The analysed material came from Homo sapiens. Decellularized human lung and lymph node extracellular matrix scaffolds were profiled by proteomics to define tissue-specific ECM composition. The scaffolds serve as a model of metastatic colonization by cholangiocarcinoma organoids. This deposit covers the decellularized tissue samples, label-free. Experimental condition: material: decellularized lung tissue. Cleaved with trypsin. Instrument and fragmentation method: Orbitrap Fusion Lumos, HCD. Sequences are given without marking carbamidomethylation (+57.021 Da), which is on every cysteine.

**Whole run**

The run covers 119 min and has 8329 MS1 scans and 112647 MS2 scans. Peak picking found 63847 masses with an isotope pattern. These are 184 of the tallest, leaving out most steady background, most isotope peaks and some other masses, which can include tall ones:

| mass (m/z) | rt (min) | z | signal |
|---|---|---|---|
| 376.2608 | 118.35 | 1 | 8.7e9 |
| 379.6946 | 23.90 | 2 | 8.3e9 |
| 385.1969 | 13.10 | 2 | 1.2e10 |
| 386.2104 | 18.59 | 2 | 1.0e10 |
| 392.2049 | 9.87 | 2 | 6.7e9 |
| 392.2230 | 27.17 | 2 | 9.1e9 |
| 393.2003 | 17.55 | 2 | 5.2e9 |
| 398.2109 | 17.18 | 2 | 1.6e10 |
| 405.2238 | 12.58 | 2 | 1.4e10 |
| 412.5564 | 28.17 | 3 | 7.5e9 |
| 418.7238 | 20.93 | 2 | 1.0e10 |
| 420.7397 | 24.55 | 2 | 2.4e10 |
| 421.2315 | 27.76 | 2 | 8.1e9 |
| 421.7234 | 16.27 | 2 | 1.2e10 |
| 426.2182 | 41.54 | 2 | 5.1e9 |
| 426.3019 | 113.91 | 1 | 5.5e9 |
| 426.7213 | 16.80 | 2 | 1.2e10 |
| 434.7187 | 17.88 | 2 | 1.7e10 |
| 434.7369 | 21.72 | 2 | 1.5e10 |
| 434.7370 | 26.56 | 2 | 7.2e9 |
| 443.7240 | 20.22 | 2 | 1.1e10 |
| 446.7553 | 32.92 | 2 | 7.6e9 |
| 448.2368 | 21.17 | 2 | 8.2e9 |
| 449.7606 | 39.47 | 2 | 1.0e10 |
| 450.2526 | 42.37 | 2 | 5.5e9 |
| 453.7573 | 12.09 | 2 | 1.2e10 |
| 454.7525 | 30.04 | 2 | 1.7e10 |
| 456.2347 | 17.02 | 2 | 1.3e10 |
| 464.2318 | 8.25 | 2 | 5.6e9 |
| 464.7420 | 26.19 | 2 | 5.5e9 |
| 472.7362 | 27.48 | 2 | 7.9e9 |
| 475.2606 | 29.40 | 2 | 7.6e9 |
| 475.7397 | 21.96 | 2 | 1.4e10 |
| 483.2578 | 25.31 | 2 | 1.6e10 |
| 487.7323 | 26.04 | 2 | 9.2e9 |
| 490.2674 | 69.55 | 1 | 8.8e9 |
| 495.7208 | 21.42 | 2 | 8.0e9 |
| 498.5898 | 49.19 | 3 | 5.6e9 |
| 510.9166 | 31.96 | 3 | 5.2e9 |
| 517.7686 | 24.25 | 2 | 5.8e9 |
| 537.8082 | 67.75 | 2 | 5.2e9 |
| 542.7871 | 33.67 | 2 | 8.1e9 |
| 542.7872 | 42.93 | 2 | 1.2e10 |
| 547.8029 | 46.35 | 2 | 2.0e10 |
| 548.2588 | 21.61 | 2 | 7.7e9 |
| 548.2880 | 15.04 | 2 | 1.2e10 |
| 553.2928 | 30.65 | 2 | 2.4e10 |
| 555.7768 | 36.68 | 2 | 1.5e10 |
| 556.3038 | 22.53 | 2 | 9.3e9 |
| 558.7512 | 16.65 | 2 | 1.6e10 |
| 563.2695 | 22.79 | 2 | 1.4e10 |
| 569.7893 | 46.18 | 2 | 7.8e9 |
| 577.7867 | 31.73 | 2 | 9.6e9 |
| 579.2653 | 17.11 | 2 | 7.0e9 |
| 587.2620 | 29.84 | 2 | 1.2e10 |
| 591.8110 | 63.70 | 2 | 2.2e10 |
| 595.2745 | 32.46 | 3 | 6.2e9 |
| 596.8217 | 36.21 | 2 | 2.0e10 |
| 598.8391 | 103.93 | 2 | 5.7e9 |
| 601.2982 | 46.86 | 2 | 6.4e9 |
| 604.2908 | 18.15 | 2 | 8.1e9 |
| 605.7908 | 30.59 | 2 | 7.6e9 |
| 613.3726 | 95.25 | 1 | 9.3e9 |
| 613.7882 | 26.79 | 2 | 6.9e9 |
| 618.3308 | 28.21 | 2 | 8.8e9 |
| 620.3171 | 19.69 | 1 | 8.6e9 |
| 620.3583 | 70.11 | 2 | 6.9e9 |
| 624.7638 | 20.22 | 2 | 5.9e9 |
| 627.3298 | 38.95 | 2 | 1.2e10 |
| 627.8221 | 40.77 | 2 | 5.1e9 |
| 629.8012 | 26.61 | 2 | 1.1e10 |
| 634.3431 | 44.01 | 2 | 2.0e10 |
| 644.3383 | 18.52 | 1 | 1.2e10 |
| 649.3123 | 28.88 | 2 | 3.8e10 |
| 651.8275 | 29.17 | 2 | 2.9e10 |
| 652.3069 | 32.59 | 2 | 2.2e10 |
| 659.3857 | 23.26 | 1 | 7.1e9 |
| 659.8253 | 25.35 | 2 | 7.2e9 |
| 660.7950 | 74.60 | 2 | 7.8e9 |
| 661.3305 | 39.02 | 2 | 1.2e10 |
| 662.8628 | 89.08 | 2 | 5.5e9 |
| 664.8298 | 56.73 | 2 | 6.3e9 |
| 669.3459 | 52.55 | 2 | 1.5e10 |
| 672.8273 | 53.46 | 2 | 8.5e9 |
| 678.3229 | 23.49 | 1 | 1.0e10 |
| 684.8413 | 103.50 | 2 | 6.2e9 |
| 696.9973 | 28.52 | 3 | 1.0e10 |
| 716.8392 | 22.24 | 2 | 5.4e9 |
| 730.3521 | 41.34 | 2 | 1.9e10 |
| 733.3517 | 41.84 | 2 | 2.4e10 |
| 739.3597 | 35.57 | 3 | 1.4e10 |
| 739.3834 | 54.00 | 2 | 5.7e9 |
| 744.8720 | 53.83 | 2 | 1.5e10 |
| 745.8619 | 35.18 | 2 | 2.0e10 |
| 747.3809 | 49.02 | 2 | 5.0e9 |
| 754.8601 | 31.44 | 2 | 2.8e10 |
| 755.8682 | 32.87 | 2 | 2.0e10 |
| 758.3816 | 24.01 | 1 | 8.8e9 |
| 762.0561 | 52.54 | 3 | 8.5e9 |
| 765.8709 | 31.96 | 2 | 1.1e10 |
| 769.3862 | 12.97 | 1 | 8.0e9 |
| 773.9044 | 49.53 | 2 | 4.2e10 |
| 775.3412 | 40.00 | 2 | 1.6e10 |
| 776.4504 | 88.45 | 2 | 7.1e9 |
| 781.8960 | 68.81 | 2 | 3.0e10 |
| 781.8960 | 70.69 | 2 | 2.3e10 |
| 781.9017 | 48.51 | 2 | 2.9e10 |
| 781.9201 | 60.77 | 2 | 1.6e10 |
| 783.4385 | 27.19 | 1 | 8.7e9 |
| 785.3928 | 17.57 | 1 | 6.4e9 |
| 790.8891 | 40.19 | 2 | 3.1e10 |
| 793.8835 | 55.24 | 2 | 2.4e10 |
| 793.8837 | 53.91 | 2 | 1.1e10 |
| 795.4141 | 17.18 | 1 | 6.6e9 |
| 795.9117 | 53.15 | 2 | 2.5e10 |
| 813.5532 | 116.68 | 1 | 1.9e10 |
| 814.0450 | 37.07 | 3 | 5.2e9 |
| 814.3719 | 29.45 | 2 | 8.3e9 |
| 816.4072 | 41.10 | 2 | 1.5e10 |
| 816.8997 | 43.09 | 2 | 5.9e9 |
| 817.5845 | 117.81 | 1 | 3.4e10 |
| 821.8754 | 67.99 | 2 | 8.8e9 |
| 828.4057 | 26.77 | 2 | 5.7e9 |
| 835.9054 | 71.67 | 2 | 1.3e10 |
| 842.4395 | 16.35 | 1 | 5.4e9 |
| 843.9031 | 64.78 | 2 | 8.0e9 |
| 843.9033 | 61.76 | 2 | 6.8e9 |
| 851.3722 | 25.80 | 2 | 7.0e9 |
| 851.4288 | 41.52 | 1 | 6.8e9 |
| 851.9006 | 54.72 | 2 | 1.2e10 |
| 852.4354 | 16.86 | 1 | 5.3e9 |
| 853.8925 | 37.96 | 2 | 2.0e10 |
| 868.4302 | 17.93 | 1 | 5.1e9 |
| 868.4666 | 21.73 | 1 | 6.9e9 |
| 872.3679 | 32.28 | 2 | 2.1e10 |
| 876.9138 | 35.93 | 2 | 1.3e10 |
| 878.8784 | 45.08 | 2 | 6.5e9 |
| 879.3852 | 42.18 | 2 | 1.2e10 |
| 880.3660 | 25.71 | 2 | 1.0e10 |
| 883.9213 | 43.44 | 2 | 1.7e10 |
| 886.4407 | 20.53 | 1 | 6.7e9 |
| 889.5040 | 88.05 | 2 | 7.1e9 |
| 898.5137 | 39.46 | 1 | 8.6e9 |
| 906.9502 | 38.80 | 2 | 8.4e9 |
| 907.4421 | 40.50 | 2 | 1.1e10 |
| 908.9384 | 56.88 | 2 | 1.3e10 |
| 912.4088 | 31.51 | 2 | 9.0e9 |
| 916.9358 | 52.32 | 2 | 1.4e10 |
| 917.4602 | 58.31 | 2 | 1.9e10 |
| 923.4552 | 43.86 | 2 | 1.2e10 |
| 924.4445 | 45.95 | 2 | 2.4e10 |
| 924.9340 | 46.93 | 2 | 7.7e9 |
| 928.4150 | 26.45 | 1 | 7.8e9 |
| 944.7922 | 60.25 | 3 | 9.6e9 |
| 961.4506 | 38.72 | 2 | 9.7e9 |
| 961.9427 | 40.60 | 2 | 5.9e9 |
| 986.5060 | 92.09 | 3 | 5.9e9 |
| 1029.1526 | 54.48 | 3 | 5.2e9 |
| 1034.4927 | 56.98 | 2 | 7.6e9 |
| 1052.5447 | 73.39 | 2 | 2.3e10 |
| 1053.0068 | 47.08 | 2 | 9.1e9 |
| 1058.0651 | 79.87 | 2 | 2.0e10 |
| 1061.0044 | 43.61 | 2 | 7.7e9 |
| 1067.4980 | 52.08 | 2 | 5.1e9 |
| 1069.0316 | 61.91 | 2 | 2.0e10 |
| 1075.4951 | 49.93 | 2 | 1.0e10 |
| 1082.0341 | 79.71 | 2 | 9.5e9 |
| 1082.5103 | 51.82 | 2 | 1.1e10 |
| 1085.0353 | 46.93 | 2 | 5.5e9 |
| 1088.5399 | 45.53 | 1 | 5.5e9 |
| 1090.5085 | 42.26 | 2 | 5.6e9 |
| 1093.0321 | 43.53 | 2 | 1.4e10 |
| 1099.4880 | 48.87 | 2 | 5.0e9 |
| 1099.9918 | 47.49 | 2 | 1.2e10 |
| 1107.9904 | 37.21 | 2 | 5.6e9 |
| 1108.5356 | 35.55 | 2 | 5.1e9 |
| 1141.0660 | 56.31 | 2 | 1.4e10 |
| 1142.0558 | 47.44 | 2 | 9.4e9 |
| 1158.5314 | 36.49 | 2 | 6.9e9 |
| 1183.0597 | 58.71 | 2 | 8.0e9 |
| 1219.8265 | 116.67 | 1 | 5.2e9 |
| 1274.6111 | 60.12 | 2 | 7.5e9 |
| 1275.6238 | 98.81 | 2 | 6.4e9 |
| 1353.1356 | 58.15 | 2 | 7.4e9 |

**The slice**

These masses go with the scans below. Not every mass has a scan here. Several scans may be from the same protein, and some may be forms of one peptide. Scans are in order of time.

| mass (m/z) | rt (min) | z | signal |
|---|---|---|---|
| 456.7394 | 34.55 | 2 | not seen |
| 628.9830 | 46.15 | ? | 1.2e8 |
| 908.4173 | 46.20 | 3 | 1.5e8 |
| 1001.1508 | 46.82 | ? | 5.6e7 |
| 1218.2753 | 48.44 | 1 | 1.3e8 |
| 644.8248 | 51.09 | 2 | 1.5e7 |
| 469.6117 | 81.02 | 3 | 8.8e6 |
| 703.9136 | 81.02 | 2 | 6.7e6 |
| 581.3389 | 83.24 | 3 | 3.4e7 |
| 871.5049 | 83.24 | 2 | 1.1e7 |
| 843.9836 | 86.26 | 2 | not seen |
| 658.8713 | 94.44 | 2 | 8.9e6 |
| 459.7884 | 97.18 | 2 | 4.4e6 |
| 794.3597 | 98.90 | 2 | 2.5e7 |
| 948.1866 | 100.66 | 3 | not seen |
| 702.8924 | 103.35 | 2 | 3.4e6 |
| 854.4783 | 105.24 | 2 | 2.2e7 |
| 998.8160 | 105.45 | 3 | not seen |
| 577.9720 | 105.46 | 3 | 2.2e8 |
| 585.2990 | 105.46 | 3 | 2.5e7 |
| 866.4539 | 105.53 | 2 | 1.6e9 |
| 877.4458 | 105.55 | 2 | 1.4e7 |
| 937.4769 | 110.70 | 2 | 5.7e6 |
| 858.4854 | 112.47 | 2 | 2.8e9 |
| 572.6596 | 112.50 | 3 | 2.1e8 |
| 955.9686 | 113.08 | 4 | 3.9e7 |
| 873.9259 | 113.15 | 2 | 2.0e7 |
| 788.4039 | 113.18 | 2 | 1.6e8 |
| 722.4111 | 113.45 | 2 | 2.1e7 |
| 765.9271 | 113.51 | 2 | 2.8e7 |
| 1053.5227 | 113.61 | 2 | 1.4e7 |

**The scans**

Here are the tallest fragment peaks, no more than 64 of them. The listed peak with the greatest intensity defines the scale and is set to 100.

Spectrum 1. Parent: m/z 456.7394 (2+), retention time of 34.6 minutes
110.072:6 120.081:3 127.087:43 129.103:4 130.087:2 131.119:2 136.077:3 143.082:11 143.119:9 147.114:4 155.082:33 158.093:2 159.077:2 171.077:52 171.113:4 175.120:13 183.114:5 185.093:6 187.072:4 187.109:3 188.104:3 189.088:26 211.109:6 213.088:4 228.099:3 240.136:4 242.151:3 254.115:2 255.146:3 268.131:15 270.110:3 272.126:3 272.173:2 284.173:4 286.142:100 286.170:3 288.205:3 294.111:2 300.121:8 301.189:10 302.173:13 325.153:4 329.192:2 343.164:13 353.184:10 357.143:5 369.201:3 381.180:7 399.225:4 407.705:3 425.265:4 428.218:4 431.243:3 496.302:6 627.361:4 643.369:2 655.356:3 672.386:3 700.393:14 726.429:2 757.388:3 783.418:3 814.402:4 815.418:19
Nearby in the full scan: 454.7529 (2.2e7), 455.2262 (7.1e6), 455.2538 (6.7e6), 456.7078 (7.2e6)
Peak assignments:
- y1 +R, 175.120
- y2 +I, 288.205
- y3 +H, 425.265
- y4 +A, 496.302
- y5 +F, 643.369
- y6 +G, 700.393
- y7 +D, 815.418
- b2 +PD, 213.088
- b3 +G, 270.110
- y1-NH3, 158.093
- a2, 185.093
- immonium H, 110.072
- immonium F, 120.081
Peptide: PDGFAHIR
Chance of being right: 99%
Protein: Collagen alpha-3(VI) chain (COL6A3, P12111)

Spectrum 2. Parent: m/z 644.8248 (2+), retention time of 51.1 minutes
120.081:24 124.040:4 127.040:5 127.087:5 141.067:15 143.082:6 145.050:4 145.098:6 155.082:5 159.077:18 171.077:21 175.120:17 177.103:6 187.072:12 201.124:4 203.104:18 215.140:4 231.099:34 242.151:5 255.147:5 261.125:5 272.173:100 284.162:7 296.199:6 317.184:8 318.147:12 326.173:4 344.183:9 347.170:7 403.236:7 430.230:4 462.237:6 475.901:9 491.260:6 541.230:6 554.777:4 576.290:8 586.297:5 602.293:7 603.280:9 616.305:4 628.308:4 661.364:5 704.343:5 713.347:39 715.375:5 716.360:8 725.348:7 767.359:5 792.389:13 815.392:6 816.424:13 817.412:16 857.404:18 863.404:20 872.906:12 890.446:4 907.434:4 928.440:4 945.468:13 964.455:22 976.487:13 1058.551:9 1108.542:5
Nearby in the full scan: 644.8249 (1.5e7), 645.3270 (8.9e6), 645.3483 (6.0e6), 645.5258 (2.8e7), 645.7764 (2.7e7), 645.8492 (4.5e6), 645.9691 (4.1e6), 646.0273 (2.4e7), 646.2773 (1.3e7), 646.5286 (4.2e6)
Peak assignments:
- y1 +R, 175.120
- y2 +P, 272.173
- y5 +TN[Deamidated]D, 603.280
- y6 +I, 716.360
- y7 +T, 817.412
- y8 +Q, 945.468
- y9 +L, 1058.551
- b2 +TE, 231.099
- b3 +L, 344.183
- y2-NH3, 255.147
- y8-NH3, 928.440
- b3-H2O, 326.173
- a2, 203.104
Peptide: TELQTITN[Deamidated]DPR
Chance of being right: 70%
Could also be: TELQ[Deamidated]TITNDPR 15%
Same sequence; the site is what is uncertain.
Protein: Collagen alpha-3(VI) chain (COL6A3, P12111)

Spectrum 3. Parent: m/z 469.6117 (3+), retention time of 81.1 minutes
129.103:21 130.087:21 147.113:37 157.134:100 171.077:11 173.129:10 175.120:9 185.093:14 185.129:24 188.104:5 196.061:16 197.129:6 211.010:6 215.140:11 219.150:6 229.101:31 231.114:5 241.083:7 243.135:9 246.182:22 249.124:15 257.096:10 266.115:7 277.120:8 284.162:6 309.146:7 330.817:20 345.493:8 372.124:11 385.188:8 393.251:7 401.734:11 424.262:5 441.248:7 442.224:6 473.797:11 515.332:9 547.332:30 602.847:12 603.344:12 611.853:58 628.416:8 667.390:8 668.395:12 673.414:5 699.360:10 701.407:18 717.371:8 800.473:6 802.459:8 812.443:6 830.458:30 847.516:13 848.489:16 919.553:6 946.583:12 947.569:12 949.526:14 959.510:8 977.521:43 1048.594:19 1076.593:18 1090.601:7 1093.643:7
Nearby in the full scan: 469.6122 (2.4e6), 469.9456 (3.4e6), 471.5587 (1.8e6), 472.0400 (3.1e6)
Peak assignments:
- y1 +K, 147.113
- y2 +V, 246.182
- y3 +F, 393.251
- y3(2+), 197.129
- y7, 847.516
- y7(2+), 424.262
- y8 +V, 946.583
- y8(2+), 473.797
- y9(2+) +F, 547.332
- y10(2+) +E, 611.853
- y11(2+) +L, 668.395
- b2 +AL, 185.129
- y1-H2O, 129.103
- y1-NH3, 130.087
- y10-H2O(2+), 602.847
- a2, 157.134
- internal LE-CO, 215.140
- internal LE, 243.135
- internal EF-CO, 249.124
- internal EF, 277.120
- y10-H2O(2+) M+1, 603.344
Peptide: ALEFVARNLFVK
Chance of being right: 99%
Protein: Collagen alpha-3(VI) chain (COL6A3, P12111)

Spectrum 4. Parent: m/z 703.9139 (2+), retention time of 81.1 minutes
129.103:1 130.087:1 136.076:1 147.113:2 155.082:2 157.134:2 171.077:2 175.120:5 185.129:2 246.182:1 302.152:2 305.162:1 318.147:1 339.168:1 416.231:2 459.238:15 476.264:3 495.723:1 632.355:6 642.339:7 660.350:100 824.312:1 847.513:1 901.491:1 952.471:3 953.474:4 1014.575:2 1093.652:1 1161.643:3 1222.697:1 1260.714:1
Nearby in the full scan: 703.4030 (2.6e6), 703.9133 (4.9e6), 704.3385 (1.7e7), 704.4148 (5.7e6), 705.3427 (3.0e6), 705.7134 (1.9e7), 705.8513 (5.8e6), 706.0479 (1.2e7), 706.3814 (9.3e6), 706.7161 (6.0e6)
Same neutral mass as scan 3, at another charge and at about the same time. Recurring here: that scan's b2, y1, y2 and y7.
Peak assignments:
- y1 +K, 147.113
- y2 +V, 246.182
- y7, 847.513
- y9 +FV, 1093.652
- y10 +E, 1222.697
- b2 +AL, 185.129
- b8, 901.491
- b9 +L, 1014.575
- b10 +F, 1161.643
- b11 +V, 1260.714
- y1-H2O, 129.103
- y1-NH3, 130.087
- a2, 157.134
Peptide: ALEFVARNLFVK
Chance of being right: 90%
Protein: Collagen alpha-3(VI) chain (COL6A3, P12111)

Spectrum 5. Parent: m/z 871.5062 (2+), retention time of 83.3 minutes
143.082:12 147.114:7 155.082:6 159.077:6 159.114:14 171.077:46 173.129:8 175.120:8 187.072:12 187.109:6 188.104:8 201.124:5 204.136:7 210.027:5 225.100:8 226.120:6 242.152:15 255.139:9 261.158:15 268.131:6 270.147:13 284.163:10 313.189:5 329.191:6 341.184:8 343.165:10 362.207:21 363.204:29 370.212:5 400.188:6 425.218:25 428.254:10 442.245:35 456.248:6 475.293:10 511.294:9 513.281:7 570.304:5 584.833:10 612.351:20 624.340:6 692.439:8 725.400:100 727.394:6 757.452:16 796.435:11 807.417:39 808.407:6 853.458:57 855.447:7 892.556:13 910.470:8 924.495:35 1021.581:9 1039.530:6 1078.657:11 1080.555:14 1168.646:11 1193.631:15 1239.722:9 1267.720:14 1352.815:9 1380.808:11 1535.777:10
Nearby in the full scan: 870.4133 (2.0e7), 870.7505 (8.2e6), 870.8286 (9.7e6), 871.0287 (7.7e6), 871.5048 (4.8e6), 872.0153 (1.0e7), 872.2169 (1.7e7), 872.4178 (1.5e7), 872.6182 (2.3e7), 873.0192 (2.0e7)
Peak assignments:
- y1 +K, 147.114
- y2 +G, 204.136
- y3 +G, 261.158
- y4 +T, 362.207
- y5 +I, 475.293
- y14(2+), 757.452
- b4, 513.281
- b5 +V, 612.351
- b9, 1021.581
- b9(2+), 511.294
- b10 +F, 1168.646
- b10(2+), 584.833
- b11 +V, 1267.720
- b12 +I, 1380.808
- y2-NH3, 187.109
- a2, 201.124
- a11, 1239.722
- a12, 1352.815
- internal QIA, 313.189
Peptide: LDQRVPQIAFVITGGK
Chance of being right: 99%
Protein: Collagen alpha-3(VI) chain (COL6A3, P12111)

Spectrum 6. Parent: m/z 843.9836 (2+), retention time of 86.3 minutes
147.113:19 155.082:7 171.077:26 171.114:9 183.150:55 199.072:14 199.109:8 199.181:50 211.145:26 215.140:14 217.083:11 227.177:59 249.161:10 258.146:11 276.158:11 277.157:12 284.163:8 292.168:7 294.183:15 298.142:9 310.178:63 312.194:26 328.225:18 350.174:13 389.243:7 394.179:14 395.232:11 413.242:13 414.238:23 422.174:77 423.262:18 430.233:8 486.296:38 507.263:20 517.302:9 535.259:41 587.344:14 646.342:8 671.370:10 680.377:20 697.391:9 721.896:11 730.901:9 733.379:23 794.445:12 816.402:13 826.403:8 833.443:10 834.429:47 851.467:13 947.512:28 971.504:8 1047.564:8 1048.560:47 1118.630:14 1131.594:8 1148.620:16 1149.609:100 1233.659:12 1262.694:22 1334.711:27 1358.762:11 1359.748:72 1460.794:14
Peak assignments:
- y1 +K, 147.113
- y2 +Q[Deamidated], 276.158
- y3 +I, 389.243
- y4 +Q, 517.302
- y5 +E, 646.342
- y6 +S, 733.379
- y7 +T, 834.429
- y8 +L, 947.512
- y9 +T, 1048.560
- y10 +T, 1149.609
- y11 +I, 1262.694
- y12 +P, 1359.748
- y12(2+), 680.377
- y13 +T, 1460.794
- y13(2+), 730.901
- b2 +LL, 227.177
- b3 +T, 328.225
- y2-H2O, 258.146
- y10-H2O, 1131.594
- y12-H2O(2+), 671.370
- y13-H2O(2+), 721.896
- a2, 199.181
- internal TP-CO, 171.114
- internal PI-CO, 183.150
- internal SE-H2O, 199.072
- internal TP, 199.109
- internal PI, 211.145
- internal LT, 215.140
- internal SE, 217.083
- internal LTP-H2O, 294.183
- internal LTP, 312.194
- internal TPIT, 413.242
Peptide: LLTPITTLTSEQIQ[Deamidated]K
Chance of being right: 99%
Protein: Collagen alpha-3(VI) chain (COL6A3, P12111)

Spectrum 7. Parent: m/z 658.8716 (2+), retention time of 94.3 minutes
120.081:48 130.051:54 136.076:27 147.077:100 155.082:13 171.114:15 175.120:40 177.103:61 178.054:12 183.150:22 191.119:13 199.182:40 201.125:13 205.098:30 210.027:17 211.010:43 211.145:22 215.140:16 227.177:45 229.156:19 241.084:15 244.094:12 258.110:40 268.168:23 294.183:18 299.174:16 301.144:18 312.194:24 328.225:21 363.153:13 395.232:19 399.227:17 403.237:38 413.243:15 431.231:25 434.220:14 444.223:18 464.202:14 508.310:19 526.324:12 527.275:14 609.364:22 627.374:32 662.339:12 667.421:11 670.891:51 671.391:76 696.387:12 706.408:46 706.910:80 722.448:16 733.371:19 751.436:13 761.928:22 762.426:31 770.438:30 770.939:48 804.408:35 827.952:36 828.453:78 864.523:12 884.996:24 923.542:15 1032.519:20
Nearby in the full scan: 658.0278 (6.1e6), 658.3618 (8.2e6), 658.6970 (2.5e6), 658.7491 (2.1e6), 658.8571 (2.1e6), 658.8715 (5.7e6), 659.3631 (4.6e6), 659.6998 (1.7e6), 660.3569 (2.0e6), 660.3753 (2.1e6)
Against scan 6, this peptide measures about 370.22 Da lighter. The peaks in common include scan 6's b2 and b3. Moved by the same mass: scan 6's y4 to 147.077 (y1 here), y6 to 363.153 (y3 here), y7 to 464.202 (y4 here).
Peak assignments:
- y1 +Q, 147.077
- y3 +SE, 363.153
- y4 +T, 464.202
- b2 +LL, 227.177
- b3 +T, 328.225
- y1-NH3, 130.051
- y2-H2O, 258.110
- b7-H2O, 722.448
- a2, 199.182
Peptide: LLTPITTLTSEQ
Chance of being right: 85%
Protein: Collagen alpha-3(VI) chain (COL6A3, P12111)

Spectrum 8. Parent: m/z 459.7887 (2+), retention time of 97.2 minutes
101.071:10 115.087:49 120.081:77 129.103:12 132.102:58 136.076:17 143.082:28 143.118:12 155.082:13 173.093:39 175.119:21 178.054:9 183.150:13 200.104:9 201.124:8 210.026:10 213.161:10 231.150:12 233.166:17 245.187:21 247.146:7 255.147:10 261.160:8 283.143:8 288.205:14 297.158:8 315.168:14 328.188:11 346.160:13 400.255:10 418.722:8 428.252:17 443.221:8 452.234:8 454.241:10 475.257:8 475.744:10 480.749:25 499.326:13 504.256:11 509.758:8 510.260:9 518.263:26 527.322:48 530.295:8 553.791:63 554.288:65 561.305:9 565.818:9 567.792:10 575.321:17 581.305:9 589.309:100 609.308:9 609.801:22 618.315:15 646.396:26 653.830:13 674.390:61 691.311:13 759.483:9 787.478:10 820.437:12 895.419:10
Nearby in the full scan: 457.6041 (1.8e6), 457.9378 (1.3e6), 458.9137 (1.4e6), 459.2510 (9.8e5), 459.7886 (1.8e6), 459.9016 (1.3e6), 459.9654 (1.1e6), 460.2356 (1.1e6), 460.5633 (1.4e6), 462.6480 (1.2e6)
Peak assignments:
- y1 +L, 132.102
- y2 +L, 245.187
- b3 +KAD, 315.168
- b4 +I, 428.252
- b5 +V, 527.322
- b6 +F, 674.390
- b7 +L, 787.478
- b3-H2O, 297.158
- a4, 400.255
- a5, 499.326
- a6, 646.396
- a7, 759.483
- internal DIV, 328.188
- internal DIVF, 475.257
- immonium F, 120.081
Peptide: KADIVFLL
Chance of being right: 98%
Protein: Collagen alpha-3(VI) chain (COL6A3, P12111)

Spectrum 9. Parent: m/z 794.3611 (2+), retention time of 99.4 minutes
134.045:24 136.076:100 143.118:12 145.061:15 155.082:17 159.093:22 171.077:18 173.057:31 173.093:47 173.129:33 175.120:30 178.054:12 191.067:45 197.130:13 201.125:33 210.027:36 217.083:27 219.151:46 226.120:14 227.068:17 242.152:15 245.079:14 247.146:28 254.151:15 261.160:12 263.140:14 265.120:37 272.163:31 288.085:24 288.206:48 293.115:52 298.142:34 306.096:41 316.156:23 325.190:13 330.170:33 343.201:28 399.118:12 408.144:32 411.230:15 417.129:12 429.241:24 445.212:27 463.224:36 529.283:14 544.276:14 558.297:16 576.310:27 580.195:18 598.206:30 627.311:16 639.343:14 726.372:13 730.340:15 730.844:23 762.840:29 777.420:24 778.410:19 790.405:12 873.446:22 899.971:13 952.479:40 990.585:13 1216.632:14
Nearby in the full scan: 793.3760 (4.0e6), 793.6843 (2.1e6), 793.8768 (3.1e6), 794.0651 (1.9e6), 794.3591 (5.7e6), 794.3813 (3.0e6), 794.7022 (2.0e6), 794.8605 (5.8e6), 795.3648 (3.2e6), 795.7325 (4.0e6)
Peak assignments:
- y1 +D, 134.045
- y2 +G, 191.067
- y3 +D, 306.096
- y5 +YE, 598.206
- b2 +FV, 247.146
- b4 +SE, 463.224
- b5 +I, 576.310
- b7 +VD, 790.405
- y2-H2O, 173.057
- y3-H2O, 288.085
- y4-H2O, 417.129
- y5-H2O, 580.195
- b4-H2O, 445.212
- b5-H2O, 558.297
- b8-H2O, 873.446
- a2, 219.151
- internal VSE-H2O, 298.142
- internal VSE, 316.156
- internal SEI, 330.170
- internal YED, 408.144
- internal VSEI, 429.241
- immonium Y, 136.076
Peptide: FVSEIVDTVYEDGD
Chance of being right: 99%
Protein: Collagen alpha-3(VI) chain (COL6A3, P12111)

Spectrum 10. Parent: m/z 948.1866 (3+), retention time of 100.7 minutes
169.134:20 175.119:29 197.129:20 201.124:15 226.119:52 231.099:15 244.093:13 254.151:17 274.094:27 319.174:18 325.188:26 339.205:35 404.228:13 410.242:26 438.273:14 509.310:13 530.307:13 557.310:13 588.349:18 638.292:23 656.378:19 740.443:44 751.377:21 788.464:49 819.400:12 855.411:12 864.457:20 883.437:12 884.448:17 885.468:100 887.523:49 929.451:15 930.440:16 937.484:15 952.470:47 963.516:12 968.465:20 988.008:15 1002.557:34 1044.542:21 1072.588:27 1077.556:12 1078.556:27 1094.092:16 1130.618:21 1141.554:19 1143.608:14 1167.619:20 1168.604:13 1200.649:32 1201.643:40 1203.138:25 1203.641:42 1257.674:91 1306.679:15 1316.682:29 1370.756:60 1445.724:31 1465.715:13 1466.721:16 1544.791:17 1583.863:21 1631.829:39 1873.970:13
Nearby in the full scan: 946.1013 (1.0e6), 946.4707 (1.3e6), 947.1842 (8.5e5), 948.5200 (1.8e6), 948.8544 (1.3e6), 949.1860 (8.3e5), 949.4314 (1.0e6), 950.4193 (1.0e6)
Peak assignments:
- y1 +R, 175.119
- y3 +TQ, 404.228
- y5 +AL, 588.349
- y7 +SL, 788.464
- y8 +V, 887.523
- y9 +D, 1002.557
- y10 +Q, 1130.618
- y11 +A, 1201.643
- y12 +D, 1316.682
- y13 +E, 1445.724
- y14 +V, 1544.791
- y15 +S, 1631.829
- y18 +GGK, 1873.970
- y18(2+), 937.484
- y19(2+) +T, 988.008
- y20(2+) +I, 1044.542
- y21(2+) +V, 1094.092
- y22(2+) +F, 1167.619
- y23(2+) +A, 1203.138
- b2 +VP, 197.129
- b3 +Q, 325.188
- b4 +I, 438.273
- b5 +A, 509.310
- b6 +F, 656.378
- a2, 169.134
- internal PQI, 339.205
- internal PQIA, 410.242
- internal PQIAF, 557.310
- y23(2+) M+1, 1203.641
Peptide: VPQIAFVITGGKSVEDAQDVSLALTQR
Chance of being right: 99%
Protein: Collagen alpha-3(VI) chain (COL6A3, P12111)

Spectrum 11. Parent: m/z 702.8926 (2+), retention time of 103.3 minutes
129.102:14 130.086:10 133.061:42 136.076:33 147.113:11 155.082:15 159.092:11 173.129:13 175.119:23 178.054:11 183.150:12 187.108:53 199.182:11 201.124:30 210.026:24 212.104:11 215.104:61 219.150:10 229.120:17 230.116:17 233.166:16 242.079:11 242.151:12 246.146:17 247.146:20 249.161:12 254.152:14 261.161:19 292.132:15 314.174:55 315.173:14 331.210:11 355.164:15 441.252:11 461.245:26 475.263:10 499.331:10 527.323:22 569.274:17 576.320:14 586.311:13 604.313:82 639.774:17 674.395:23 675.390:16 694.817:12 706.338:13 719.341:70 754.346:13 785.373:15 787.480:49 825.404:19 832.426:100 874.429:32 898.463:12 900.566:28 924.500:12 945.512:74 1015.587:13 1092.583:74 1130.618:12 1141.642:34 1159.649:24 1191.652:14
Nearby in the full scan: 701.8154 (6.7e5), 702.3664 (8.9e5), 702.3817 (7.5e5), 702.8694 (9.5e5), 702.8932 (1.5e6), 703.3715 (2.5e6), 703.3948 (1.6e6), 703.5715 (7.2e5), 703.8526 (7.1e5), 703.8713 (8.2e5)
Against scan 8, the neutral mass is about 486.21 Da heavier. The peaks in common include that scan's b3, b5, b6 and b7.
Peak assignments:
- y1 +N, 133.061
- y2 +I, 246.146
- b3 +KAD, 315.173
- b5 +IV, 527.323
- b6 +F, 674.395
- b7 +L, 787.480
- b8 +L, 900.566
- b9 +D, 1015.587
- b11 +GS, 1159.649
- y2-NH3, 229.120
- b11-H2O, 1141.642
- a5, 499.331
Peptide: KADIVFLLDGSIN
Chance of being right: 99%
Protein: Collagen alpha-3(VI) chain (COL6A3, P12111)

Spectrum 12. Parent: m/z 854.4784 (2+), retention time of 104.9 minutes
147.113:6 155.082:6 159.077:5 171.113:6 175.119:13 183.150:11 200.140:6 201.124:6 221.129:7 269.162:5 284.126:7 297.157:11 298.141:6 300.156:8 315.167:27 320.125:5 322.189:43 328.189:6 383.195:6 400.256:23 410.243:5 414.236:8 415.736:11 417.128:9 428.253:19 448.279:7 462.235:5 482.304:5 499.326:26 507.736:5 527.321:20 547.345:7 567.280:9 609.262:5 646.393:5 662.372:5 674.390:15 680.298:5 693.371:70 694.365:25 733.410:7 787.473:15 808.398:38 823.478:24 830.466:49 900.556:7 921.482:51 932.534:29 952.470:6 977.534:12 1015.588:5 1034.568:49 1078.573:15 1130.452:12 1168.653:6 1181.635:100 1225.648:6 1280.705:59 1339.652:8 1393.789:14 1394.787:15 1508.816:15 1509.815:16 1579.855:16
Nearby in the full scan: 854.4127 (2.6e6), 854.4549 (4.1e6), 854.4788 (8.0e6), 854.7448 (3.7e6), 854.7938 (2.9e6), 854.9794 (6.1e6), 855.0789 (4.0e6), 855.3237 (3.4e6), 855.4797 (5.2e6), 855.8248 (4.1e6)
Against scan 11, the neutral mass is about 303.17 Da heavier. Recurring here: that scan's b3, b5, b6, b7, b8 and b9.
Peak assignments:
- y1 +R, 175.119
- y2 +F, 322.189
- y6, 693.371
- y7 +D, 808.398
- y8 +L, 921.482
- y9 +L, 1034.568
- y10 +F, 1181.635
- y11 +V, 1280.705
- y12 +I, 1393.789
- y13 +D, 1508.816
- y14 +A, 1579.855
- b2 +KA, 200.140
- b3 +D, 315.167
- b4 +I, 428.253
- b5 +V, 527.321
- b6 +F, 674.390
- b7 +L, 787.473
- b8 +L, 900.556
- b9 +D, 1015.588
- b3-H2O, 297.157
- b3-NH3, 298.141
- b4-H2O, 410.243
- a4, 400.256
- a5, 499.326
- a6, 646.393
- internal SI, 201.124
- internal ADI, 300.156
- internal DIV, 328.189
- internal SINF, 462.235
- y12 M+1, 1394.787
- y13 M+1, 1509.815
Peptide: KADIVFLLDGSINFR
Chance of being right: 99%
Protein: Collagen alpha-3(VI) chain (COL6A3, P12111)

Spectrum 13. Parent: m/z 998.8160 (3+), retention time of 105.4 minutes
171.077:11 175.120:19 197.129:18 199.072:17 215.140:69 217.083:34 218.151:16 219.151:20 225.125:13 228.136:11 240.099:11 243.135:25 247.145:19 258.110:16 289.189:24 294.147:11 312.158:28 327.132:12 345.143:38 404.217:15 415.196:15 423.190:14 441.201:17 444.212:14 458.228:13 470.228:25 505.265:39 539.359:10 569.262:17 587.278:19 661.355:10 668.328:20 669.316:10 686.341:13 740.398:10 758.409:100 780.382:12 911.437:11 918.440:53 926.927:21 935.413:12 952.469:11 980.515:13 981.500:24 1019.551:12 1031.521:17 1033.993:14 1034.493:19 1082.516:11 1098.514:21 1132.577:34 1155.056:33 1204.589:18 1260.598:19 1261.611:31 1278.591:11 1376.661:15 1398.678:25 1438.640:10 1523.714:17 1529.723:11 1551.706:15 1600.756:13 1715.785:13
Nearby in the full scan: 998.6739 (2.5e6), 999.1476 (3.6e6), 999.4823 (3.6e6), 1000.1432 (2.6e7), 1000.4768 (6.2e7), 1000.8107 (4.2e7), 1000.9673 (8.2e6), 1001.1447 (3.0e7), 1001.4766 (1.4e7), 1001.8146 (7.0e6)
Peak assignments:
- y2 +AK, 218.151
- y3 +A, 289.189
- y4 +D, 404.217
- y5 +T, 505.265
- y7 +GV, 661.355
- y8 +P, 758.409
- y9 +C, 918.440
- y10 +L, 1031.521
- y11 +T, 1132.577
- y12 +E, 1261.611
- y13 +H, 1398.678
- y14 +M, 1529.723
- y15 +A, 1600.756
- y16 +D, 1715.785
- y17(2+) +H, 926.927
- y19(2+) +TL, 1033.993
- y20(2+) +E, 1098.514
- y21(2+) +L, 1155.056
- y22(2+) +V, 1204.589
- y25(2+) +SEQ, 1376.661
- b2 +EL, 243.135
- b6, 686.341
- y8-H2O, 740.398
- b2-H2O, 225.125
- b3-H2O, 312.158
- b4-H2O, 441.201
- b5-H2O, 569.262
- b6-H2O, 668.328
- b6-NH3, 669.316
- b8-NH3, 911.437
- a2, 215.140
- internal SE-H2O, 199.072
- internal SE, 217.083
- internal QV, 228.136
- internal EQ-H2O, 240.099
- internal EQ, 258.110
- internal SEQ-H2O, 327.132
- internal SEQ, 345.143
- internal SEQV, 444.212
- internal LSEQ, 458.228
- internal PGVTD, 470.228
- y19(2+) M+1, 1034.493
Peptide: ELSEQVLETLHDAMHETLCPGVTDAAK
Chance of being right: 99%
Protein: Collagen alpha-3(VI) chain (COL6A3, P12111)

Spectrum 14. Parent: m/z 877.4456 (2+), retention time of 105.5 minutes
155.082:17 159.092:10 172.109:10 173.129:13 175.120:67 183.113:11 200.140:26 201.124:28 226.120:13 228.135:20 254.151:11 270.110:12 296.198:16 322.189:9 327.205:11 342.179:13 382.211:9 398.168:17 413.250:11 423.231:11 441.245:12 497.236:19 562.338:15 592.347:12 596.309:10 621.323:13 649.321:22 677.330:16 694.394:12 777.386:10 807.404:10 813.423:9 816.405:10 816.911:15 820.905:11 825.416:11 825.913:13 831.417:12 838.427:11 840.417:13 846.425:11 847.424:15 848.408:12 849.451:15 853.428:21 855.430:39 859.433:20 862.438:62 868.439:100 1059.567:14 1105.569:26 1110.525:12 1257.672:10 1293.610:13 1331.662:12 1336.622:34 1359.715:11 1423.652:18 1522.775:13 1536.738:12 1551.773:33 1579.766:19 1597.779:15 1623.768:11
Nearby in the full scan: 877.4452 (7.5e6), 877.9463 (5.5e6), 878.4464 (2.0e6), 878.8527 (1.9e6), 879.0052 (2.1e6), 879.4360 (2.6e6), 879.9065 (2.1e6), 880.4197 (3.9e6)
Peak assignments:
- y1 +R, 175.120
- y2 +F, 322.189
- y3 +T, 423.231
- y9, 1105.569
- y11(2+) +PE[Cation:Na], 677.330
- y13(2+) +LS, 777.386
- y14(2+) +S, 820.905
- b2 +IS, 201.124
- b6, 649.321
- b12, 1331.662
- b14 +TF, 1579.766
- y11-NH3, 1336.622
- y12-NH3, 1423.652
- y13-NH3, 1536.738
- y14-NH3, 1623.768
- b2-H2O, 183.113
- b3-H2O, 296.198
- a2, 173.129
- a6, 621.323
- a14, 1551.773
- prec-H2O(2+), 868.439
Peptide: ISLSPEYVFSVSTFR, carrying a sodium ion in place of a proton (+21.982 Da) at an undetermined site
Chance of being right: 90%
Protein: Collagen alpha-3(VI) chain (COL6A3, P12111)

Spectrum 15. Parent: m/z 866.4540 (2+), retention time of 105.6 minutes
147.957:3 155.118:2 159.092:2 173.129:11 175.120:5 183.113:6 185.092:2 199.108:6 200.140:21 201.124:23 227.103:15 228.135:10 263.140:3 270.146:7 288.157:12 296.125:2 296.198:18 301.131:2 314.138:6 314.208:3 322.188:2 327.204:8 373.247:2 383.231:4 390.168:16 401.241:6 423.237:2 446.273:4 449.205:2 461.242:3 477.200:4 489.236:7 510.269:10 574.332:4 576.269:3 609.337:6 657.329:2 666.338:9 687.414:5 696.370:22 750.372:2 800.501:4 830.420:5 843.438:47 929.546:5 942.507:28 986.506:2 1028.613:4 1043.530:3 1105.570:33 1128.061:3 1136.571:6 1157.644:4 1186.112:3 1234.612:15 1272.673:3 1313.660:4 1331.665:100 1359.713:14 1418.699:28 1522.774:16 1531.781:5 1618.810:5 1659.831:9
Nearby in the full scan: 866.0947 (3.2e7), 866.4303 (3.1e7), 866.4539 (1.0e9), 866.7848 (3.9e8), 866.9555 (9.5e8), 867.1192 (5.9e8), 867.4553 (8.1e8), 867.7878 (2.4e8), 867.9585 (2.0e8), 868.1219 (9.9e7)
Against scan 14, this peptide measures about 21.98 Da lighter. Shared peaks include that scan's b2, y1, y2, y3 and y9. Moved by the same mass, divided by the ion's charge: that scan's y11(2+) to 666.338.
Peak assignments:
- y1 +R, 175.120
- y2 +F, 322.188
- y3 +T, 423.237
- y4 +S, 510.269
- y5 +V, 609.337
- y6 +S, 696.370
- y7 +F, 843.438
- y8 +V, 942.507
- y9 +Y, 1105.570
- y10 +E, 1234.612
- y11 +P, 1331.665
- y11(2+), 666.338
- y12 +S, 1418.699
- y13 +L, 1531.781
- y14 +S, 1618.810
- b2 +IS, 201.124
- b3 +L, 314.208
- b4 +S, 401.241
- y11-H2O, 1313.660
- y11-H2O(2+), 657.329
- b2-H2O, 183.113
- b3-H2O, 296.198
- b4-H2O, 383.231
- a2, 173.129
- a4, 373.247
- internal SP, 185.092
- internal PE-CO, 199.108
- internal PE, 227.103
- internal YV, 263.140
- internal SLS-H2O, 270.146
- internal SLS, 288.157
- internal SPE-H2O, 296.125
- internal SPE, 314.138
- internal PEY, 390.168
- internal SPEY, 477.200
- internal PEYV, 489.236
Peptide: ISLSPEYVFSVSTFR
Chance of being right: 99%
Protein: Collagen alpha-3(VI) chain (COL6A3, P12111)
Likely co-fragmented peptide: NLVWNAGALHYSDEVEIIQGLTR, charge 3, m/z 866.79; its peaks: b2 228.135, b3 327.204, y4 446.273, y5 574.332, y6 687.414, y7 800.501, y8 929.546, y9 1028.613, y12 1359.713, y13 1522.774, y14 1659.831

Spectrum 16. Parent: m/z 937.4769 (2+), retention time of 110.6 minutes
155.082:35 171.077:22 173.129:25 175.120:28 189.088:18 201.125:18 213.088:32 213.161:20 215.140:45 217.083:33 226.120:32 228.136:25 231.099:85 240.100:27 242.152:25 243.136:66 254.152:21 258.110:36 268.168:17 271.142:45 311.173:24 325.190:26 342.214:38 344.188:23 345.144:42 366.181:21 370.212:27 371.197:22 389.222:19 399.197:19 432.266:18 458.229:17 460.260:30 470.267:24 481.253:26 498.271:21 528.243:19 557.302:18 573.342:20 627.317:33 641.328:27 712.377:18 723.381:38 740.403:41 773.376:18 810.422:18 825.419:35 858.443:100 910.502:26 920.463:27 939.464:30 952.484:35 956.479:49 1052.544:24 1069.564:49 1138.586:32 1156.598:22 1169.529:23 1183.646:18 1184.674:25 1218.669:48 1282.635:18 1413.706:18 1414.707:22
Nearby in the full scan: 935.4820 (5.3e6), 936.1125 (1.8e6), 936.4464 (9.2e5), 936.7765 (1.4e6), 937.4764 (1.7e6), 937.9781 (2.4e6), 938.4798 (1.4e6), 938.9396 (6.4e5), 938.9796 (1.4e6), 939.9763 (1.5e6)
Peak assignments:
- b3 +VGN, 271.142
- b4 +V, 370.212
- b5 +Q, 498.271
- b6 +E, 627.317
- b7 +L, 740.403
- b9 +SE, 956.479
- b10 +L, 1069.564
- b11 +S, 1156.598
- b13 +EQ, 1413.706
- y2-H2O, 231.099
- y3-H2O, 344.188
- b7-NH3, 723.381
- b10-NH3, 1052.544
- b11-H2O, 1138.586
- internal SEQ, 345.144
- internal QEL, 371.197
- internal QELS, 458.229
- internal VQEL, 470.267
- b13 M+1, 1414.707
Peptide: VGNVQELSELSEQVLET
Chance of being right: 99%
Protein: Collagen alpha-3(VI) chain (COL6A3, P12111)

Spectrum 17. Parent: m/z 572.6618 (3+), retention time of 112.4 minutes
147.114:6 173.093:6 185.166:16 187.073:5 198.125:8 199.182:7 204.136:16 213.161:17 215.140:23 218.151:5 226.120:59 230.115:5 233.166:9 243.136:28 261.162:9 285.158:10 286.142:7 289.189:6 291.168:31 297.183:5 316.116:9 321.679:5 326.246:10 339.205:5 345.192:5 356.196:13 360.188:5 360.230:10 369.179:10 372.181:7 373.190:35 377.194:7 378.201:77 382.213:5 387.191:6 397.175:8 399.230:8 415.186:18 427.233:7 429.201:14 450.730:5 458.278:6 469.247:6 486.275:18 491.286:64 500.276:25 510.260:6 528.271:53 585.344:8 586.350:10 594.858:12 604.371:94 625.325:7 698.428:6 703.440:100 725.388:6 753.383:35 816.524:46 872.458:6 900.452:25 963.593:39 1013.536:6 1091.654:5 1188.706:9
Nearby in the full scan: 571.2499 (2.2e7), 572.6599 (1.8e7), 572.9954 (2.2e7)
Peak assignments:
- y1 +K, 147.114
- y2 +G, 204.136
- y3 +S, 291.168
- y4 +S, 378.201
- y5 +I, 491.286
- y6 +L, 604.371
- y7 +V, 703.440
- y8 +L, 816.524
- y9 +F, 963.593
- y10 +Q, 1091.654
- y11 +P, 1188.706
- y11(2+), 594.858
- b2 +IE, 243.136
- b3 +E, 372.181
- b4 +G, 429.201
- b5 +V, 528.271
- b6 +P, 625.325
- b7 +Q, 753.383
- b8 +F, 900.452
- b9 +L, 1013.536
- y4-H2O, 360.188
- b5-H2O, 510.260
- a2, 215.140
- a5, 500.276
- a7, 725.388
- a8, 872.458
- internal LV-CO, 185.166
- internal EG, 187.073
- internal PQ-CO, 198.125
- internal LV, 213.161
- internal PQ, 226.120
- internal FL-CO, 233.166
- internal FL, 261.162
- internal EGV, 286.142
- internal EEG, 316.116
- internal LVL, 326.246
- internal FLV, 360.230
- internal PQF, 373.190
- internal GVPQ, 382.213
- internal EEGV, 415.186
- internal PQFL, 486.275
- internal PQFLV, 585.344
- internal PQFLVL, 698.428
Peptide: IEEGVPQFLVLISSGK
Chance of being right: 99%
Protein: Collagen alpha-3(VI) chain (COL6A3, P12111)

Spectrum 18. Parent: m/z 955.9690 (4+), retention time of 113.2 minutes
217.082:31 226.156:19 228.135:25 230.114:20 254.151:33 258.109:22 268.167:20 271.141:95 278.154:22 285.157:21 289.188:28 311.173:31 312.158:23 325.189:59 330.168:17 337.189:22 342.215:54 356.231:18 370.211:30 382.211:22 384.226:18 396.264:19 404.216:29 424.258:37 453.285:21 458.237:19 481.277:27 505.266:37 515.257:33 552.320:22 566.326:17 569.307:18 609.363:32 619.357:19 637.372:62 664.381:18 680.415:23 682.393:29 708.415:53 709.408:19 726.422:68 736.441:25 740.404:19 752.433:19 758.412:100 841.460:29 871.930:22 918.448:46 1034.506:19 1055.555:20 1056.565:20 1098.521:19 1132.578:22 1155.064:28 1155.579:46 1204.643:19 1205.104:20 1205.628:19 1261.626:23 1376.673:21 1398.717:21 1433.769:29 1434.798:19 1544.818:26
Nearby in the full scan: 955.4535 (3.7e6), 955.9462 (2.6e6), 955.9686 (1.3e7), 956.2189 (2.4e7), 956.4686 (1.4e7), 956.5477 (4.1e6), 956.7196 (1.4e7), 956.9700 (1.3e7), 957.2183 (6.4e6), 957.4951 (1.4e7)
Relative to scan 13, the neutral mass is about 826.42 Da heavier. The peaks in common include that scan's y5, y8, y9, y11, y12, y20(2+), y21(2+) and y25(2+).
Peak assignments:
- y3 +AAK, 289.188
- y4 +D, 404.216
- y5 +T, 505.266
- y8 +PGV, 758.412
- y9 +C, 918.448
- y11 +TL, 1132.578
- y12 +E, 1261.626
- y20(2+), 1098.521
- y21(2+) +L, 1155.064
- y25(2+), 1376.673
- b3 +VGN, 271.141
- b4 +V, 370.211
- b7 +QEL, 740.404
- a4, 342.215
- internal PGV, 254.151
- internal DAA, 258.109
- internal ELS-H2O, 312.158
- internal ELS, 330.168
Peptide: VGNVQELSELSEQVLETLHDAMHETLCPGVTDAAK
Chance of being right: 90%
Protein: Collagen alpha-3(VI) chain (COL6A3, P12111)

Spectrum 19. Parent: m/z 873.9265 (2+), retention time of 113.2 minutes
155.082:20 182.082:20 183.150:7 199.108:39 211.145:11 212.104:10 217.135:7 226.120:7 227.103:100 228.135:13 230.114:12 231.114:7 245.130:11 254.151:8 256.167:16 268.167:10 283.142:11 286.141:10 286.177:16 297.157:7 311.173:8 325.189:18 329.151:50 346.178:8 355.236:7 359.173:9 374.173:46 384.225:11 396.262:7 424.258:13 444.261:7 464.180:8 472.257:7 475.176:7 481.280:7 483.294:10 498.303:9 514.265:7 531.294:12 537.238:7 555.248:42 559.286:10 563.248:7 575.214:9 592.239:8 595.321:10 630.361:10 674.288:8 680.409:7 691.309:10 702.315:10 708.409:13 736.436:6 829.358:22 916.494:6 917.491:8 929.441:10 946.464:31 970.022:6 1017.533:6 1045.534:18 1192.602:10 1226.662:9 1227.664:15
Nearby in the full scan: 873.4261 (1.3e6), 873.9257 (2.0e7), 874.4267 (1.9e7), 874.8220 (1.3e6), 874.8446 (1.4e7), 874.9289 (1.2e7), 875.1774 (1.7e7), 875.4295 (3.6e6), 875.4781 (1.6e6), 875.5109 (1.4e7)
Peak assignments:
- y1 +Y, 182.082
- y2 +F, 329.151
- y4 +PE, 555.248
- y5 +F, 702.315
- b3 +VGV, 256.167
- b4 +V, 355.236
- b5 +Q, 483.294
- b6 +F, 630.361
- b9 +SND, 946.464
- b10 +V, 1045.534
- b11 +F, 1192.602
- y4-H2O, 537.238
- b9-NH3, 929.441
- a10, 1017.533
- internal FPE, 374.173
- internal GVVQ, 384.225
- internal FSND, 464.180
Peptide: VGVVQFSNDVFPEFY
Chance of being right: 99%
Protein: Collagen alpha-3(VI) chain (COL6A3, P12111)

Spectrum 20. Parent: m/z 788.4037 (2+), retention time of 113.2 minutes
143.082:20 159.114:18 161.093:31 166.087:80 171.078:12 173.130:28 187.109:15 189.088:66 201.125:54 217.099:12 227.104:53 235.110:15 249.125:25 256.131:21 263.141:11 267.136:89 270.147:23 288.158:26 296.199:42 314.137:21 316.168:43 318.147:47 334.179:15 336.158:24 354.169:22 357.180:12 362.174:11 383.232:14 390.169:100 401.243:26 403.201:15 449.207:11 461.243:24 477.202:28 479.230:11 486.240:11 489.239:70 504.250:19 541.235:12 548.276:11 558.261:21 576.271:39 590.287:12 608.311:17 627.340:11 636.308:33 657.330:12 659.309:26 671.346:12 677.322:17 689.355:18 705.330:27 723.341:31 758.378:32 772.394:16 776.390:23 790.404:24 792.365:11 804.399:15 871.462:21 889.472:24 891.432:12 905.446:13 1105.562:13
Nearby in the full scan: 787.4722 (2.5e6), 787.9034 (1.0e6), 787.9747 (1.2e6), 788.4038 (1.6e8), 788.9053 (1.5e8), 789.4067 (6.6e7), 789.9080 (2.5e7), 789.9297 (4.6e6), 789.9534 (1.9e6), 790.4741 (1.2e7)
Relative to scan 15, this peptide measures about 156.10 Da lighter. The peaks in common include scan 15's b2 and b4. Shifted by that mass: that scan's y2 to 166.087 (y1 here), y3 to 267.136 (y2 here), y4 to 354.169 (y3 here).
Peak assignments:
- y1 +F, 166.087
- y2 +T, 267.136
- y3 +S, 354.169
- b2 +IS, 201.125
- b4 +LS, 401.243
- b6 +PE, 627.340
- b7 +Y, 790.404
- b8 +V, 889.472
- y2-H2O, 249.125
- y3-H2O, 336.158
- b3-H2O, 296.199
- b4-H2O, 383.232
- b7-H2O, 772.394
- b8-H2O, 871.462
- b10-H2O, 1105.562
- a2, 173.130
- internal SLS-H2O, 270.147
- internal SLS, 288.158
- internal SPE, 314.137
- internal VFS-H2O, 316.168
- internal VFS, 334.179
- internal PEY, 390.169
- internal SPEY, 477.202
- internal PEYV, 489.239
- internal PEYVF, 636.308
- internal PEYVFS, 723.341
Peptide: ISLSPEYVFSVSTF
Chance of being right: 99%
Protein: Collagen alpha-3(VI) chain (COL6A3, P12111)

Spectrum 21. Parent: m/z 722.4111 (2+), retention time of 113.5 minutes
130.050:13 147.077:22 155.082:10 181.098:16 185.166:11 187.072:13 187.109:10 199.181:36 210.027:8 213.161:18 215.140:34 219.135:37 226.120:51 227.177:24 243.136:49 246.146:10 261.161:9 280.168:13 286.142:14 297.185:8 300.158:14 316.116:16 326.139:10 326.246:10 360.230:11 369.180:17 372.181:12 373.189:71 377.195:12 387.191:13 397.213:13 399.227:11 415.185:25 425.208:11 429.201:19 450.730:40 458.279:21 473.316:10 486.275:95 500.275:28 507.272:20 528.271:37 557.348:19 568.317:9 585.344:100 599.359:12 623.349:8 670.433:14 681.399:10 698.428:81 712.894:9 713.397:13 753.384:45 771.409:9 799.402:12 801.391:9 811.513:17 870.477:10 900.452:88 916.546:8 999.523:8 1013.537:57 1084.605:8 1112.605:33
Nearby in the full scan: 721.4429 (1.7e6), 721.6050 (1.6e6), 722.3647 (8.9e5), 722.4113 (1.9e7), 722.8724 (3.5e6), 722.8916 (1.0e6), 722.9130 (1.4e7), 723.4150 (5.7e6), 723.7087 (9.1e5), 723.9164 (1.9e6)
Compared with scan 17, this peptide measures about 272.16 Da lighter. Recurring here: that scan's b2, b3, b4, b5, b7, b8 and b9. Moved by the same mass: that scan's y5 to 219.135 (y2 here).
Peak assignments:
- y2 +IS, 219.135
- b2 +IE, 243.136
- b3 +E, 372.181
- b4 +G, 429.201
- b5 +V, 528.271
- b7 +PQ, 753.384
- b8 +F, 900.452
- b9 +L, 1013.537
- b10 +V, 1112.605
- a2, 215.140
- a5, 500.275
- a10, 1084.605
- internal EGV, 286.142
- internal EEG, 316.116
- internal LVL, 326.246
- internal FLV, 360.230
- internal PQF, 373.189
- internal EEGV, 415.185
- internal FLVL, 473.316
- internal PQFL, 486.275
- internal PQFLV, 585.344
- internal PQFLVL, 698.428
Peptide: IEEGVPQFLVLIS
Chance of being right: 99%
Protein: Collagen alpha-3(VI) chain (COL6A3, P12111)

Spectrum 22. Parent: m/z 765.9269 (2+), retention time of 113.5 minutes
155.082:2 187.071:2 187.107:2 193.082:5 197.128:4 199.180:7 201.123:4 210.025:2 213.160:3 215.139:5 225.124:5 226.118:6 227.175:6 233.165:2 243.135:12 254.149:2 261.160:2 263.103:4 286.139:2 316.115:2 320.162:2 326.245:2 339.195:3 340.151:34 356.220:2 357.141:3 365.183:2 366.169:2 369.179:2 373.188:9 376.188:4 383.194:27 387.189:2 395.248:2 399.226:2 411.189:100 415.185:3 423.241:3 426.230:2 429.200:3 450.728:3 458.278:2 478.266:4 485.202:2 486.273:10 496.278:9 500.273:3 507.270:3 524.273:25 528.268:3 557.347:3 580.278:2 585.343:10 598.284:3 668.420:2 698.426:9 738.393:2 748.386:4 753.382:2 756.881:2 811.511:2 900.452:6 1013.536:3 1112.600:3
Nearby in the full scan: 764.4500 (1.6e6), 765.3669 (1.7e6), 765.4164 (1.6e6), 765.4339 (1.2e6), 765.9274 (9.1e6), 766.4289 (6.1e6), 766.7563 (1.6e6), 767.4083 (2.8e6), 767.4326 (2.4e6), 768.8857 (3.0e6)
Compared with scan 21, the neutral mass is about 87.03 Da heavier. Recurring here: scan 21's b2, b4, b5, b7, b8, b9 and b10.
Peak assignments:
- y2 +SS, 193.082
- b2 +IE, 243.135
- b4 +EG, 429.200
- b5 +V, 528.268
- b7 +PQ, 753.382
- b8 +F, 900.452
- b9 +L, 1013.536
- b10 +V, 1112.600
- b2-H2O, 225.124
- b4-H2O, 411.189
- a2, 215.139
- a5, 500.273
- internal GVP, 254.149
- internal EGV, 286.139
- internal EEG, 316.115
- internal LVL, 326.245
- internal PQF, 373.188
- internal EGVP, 383.194
- internal EEGV, 415.185
- internal PQFL, 486.273
- internal PQFLV, 585.343
- internal PQFLVL, 698.426
Peptide: IEEGVPQFLVLISS
Chance of being right: 99%
Protein: Collagen alpha-3(VI) chain (COL6A3, P12111)

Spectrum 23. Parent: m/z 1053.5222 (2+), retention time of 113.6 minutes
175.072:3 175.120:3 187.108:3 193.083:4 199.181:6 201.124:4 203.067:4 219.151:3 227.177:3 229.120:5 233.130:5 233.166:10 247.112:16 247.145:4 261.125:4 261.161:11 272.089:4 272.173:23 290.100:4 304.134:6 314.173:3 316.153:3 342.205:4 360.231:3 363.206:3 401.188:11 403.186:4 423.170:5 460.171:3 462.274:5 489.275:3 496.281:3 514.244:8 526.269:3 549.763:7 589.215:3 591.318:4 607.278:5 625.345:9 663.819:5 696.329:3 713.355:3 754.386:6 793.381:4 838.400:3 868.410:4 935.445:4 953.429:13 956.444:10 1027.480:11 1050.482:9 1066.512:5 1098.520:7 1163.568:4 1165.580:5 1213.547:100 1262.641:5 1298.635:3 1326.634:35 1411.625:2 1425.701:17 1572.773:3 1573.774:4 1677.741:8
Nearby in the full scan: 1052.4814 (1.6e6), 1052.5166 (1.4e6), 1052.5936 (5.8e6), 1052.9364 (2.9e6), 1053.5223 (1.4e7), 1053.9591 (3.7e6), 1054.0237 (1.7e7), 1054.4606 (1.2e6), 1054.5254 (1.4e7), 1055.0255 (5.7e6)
Peak assignments:
- y2 +SS, 193.083
- b2 +YP, 261.125
- b5 +PPA, 526.269
- b6 +V, 625.345
- b7 +E, 754.386
- b9 +SD, 956.444
- b10 +A, 1027.480
- b11 +A, 1098.520
- b12 +D, 1213.547
- b13 +I, 1326.634
- b14 +V, 1425.701
- b15 +F, 1572.773
- y2-H2O, 175.072
- y3-H2O, 290.100
- y4-H2O, 403.186
- a2, 233.130
- a13, 1298.635
- internal LI-CO, 199.181
- internal VE-CO, 201.124
- internal SD, 203.067
- internal VF-CO, 219.151
- internal LI, 227.177
- internal VE, 229.120
- internal FL-CO, 233.166
- internal VF, 247.145
- internal FL, 261.161
- internal VES, 316.153
- internal LID, 342.205
- internal IVF, 360.231
- internal PPPA, 363.206
- internal PPPAV, 462.274
- internal FLID, 489.275
- internal PPPAVE, 591.318
- b15 M+1, 1573.774
Peptide: YPPPAVESDAADIVFLIDSS
Chance of being right: 98%
Protein: Collagen alpha-3(VI) chain (COL6A3, P12111)

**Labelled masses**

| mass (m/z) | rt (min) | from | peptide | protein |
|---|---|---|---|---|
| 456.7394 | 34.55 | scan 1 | PDGFAHIR | COL6A3 |
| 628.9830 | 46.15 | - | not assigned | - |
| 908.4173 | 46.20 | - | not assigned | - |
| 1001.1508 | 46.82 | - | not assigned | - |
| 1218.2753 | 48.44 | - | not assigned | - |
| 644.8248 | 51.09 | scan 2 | TELQTITN[Deamidated]DPR (site uncertain) | COL6A3 |
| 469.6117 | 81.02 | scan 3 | ALEFVARNLFVK | COL6A3 |
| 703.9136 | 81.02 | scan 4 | ALEFVARNLFVK | COL6A3 |
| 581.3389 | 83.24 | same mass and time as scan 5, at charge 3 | LDQRVPQIAFVITGGK | COL6A3 |
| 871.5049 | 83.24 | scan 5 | LDQRVPQIAFVITGGK | COL6A3 |
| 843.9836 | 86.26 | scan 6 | LLTPITTLTSEQIQ[Deamidated]K | COL6A3 |
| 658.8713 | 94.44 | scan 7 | LLTPITTLTSEQ | COL6A3 |
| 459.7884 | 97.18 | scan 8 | KADIVFLL | COL6A3 |
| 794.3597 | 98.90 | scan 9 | FVSEIVDTVYEDGD | COL6A3 |
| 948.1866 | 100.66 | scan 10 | VPQIAFVITGGKSVEDAQDVSLALTQR | COL6A3 |
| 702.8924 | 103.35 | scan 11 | KADIVFLLDGSIN | COL6A3 |
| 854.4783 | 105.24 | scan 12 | KADIVFLLDGSINFR | COL6A3 |
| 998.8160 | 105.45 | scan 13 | ELSEQVLETLHDAMHETLCPGVTDAAK | COL6A3 |
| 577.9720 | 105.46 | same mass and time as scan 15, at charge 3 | ISLSPEYVFSVSTFR | COL6A3 |
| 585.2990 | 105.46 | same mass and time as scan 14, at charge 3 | ISLSPEYVFSVSTFR plus a sodium ion in place of a proton (+21.982 Da), site not determined | COL6A3 |
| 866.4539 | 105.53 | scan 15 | ISLSPEYVFSVSTFR | COL6A3 |
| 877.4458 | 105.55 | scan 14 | ISLSPEYVFSVSTFR plus a sodium ion in place of a proton (+21.982 Da), site not determined | COL6A3 |
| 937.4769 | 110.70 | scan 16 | VGNVQELSELSEQVLET | COL6A3 |
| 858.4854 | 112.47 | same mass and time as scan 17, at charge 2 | IEEGVPQFLVLISSGK | COL6A3 |
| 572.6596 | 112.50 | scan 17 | IEEGVPQFLVLISSGK | COL6A3 |
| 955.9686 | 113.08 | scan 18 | VGNVQELSELSEQVLETLHDAMHETLCPGVTDAAK | COL6A3 |
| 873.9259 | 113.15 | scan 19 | VGVVQFSNDVFPEFY | COL6A3 |
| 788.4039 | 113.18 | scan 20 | ISLSPEYVFSVSTF | COL6A3 |
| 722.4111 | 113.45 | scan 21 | IEEGVPQFLVLIS | COL6A3 |
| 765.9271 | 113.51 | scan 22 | IEEGVPQFLVLISS | COL6A3 |
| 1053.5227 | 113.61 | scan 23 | YPPPAVESDAADIVFLIDSS | COL6A3 |

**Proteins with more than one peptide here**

- Scans 1, 2, 3, 4, 5, 6, 7, 8, 9, 10, 11, 12, 13, 14, 15, 16, 17, 18, 19, 20, 21, 22 and 23: 21 peptides of Collagen alpha-3(VI) chain (COL6A3, P12111). These scans cover residues 1332-1347, 1381-1395, 1404-1418, 1425-1444, 1449-1456, 1475-1489, 1519-1530, 1581-1591, 1637-1651, 1661-1674, 1739-1769 and 1799-1833 of its 3177 residues.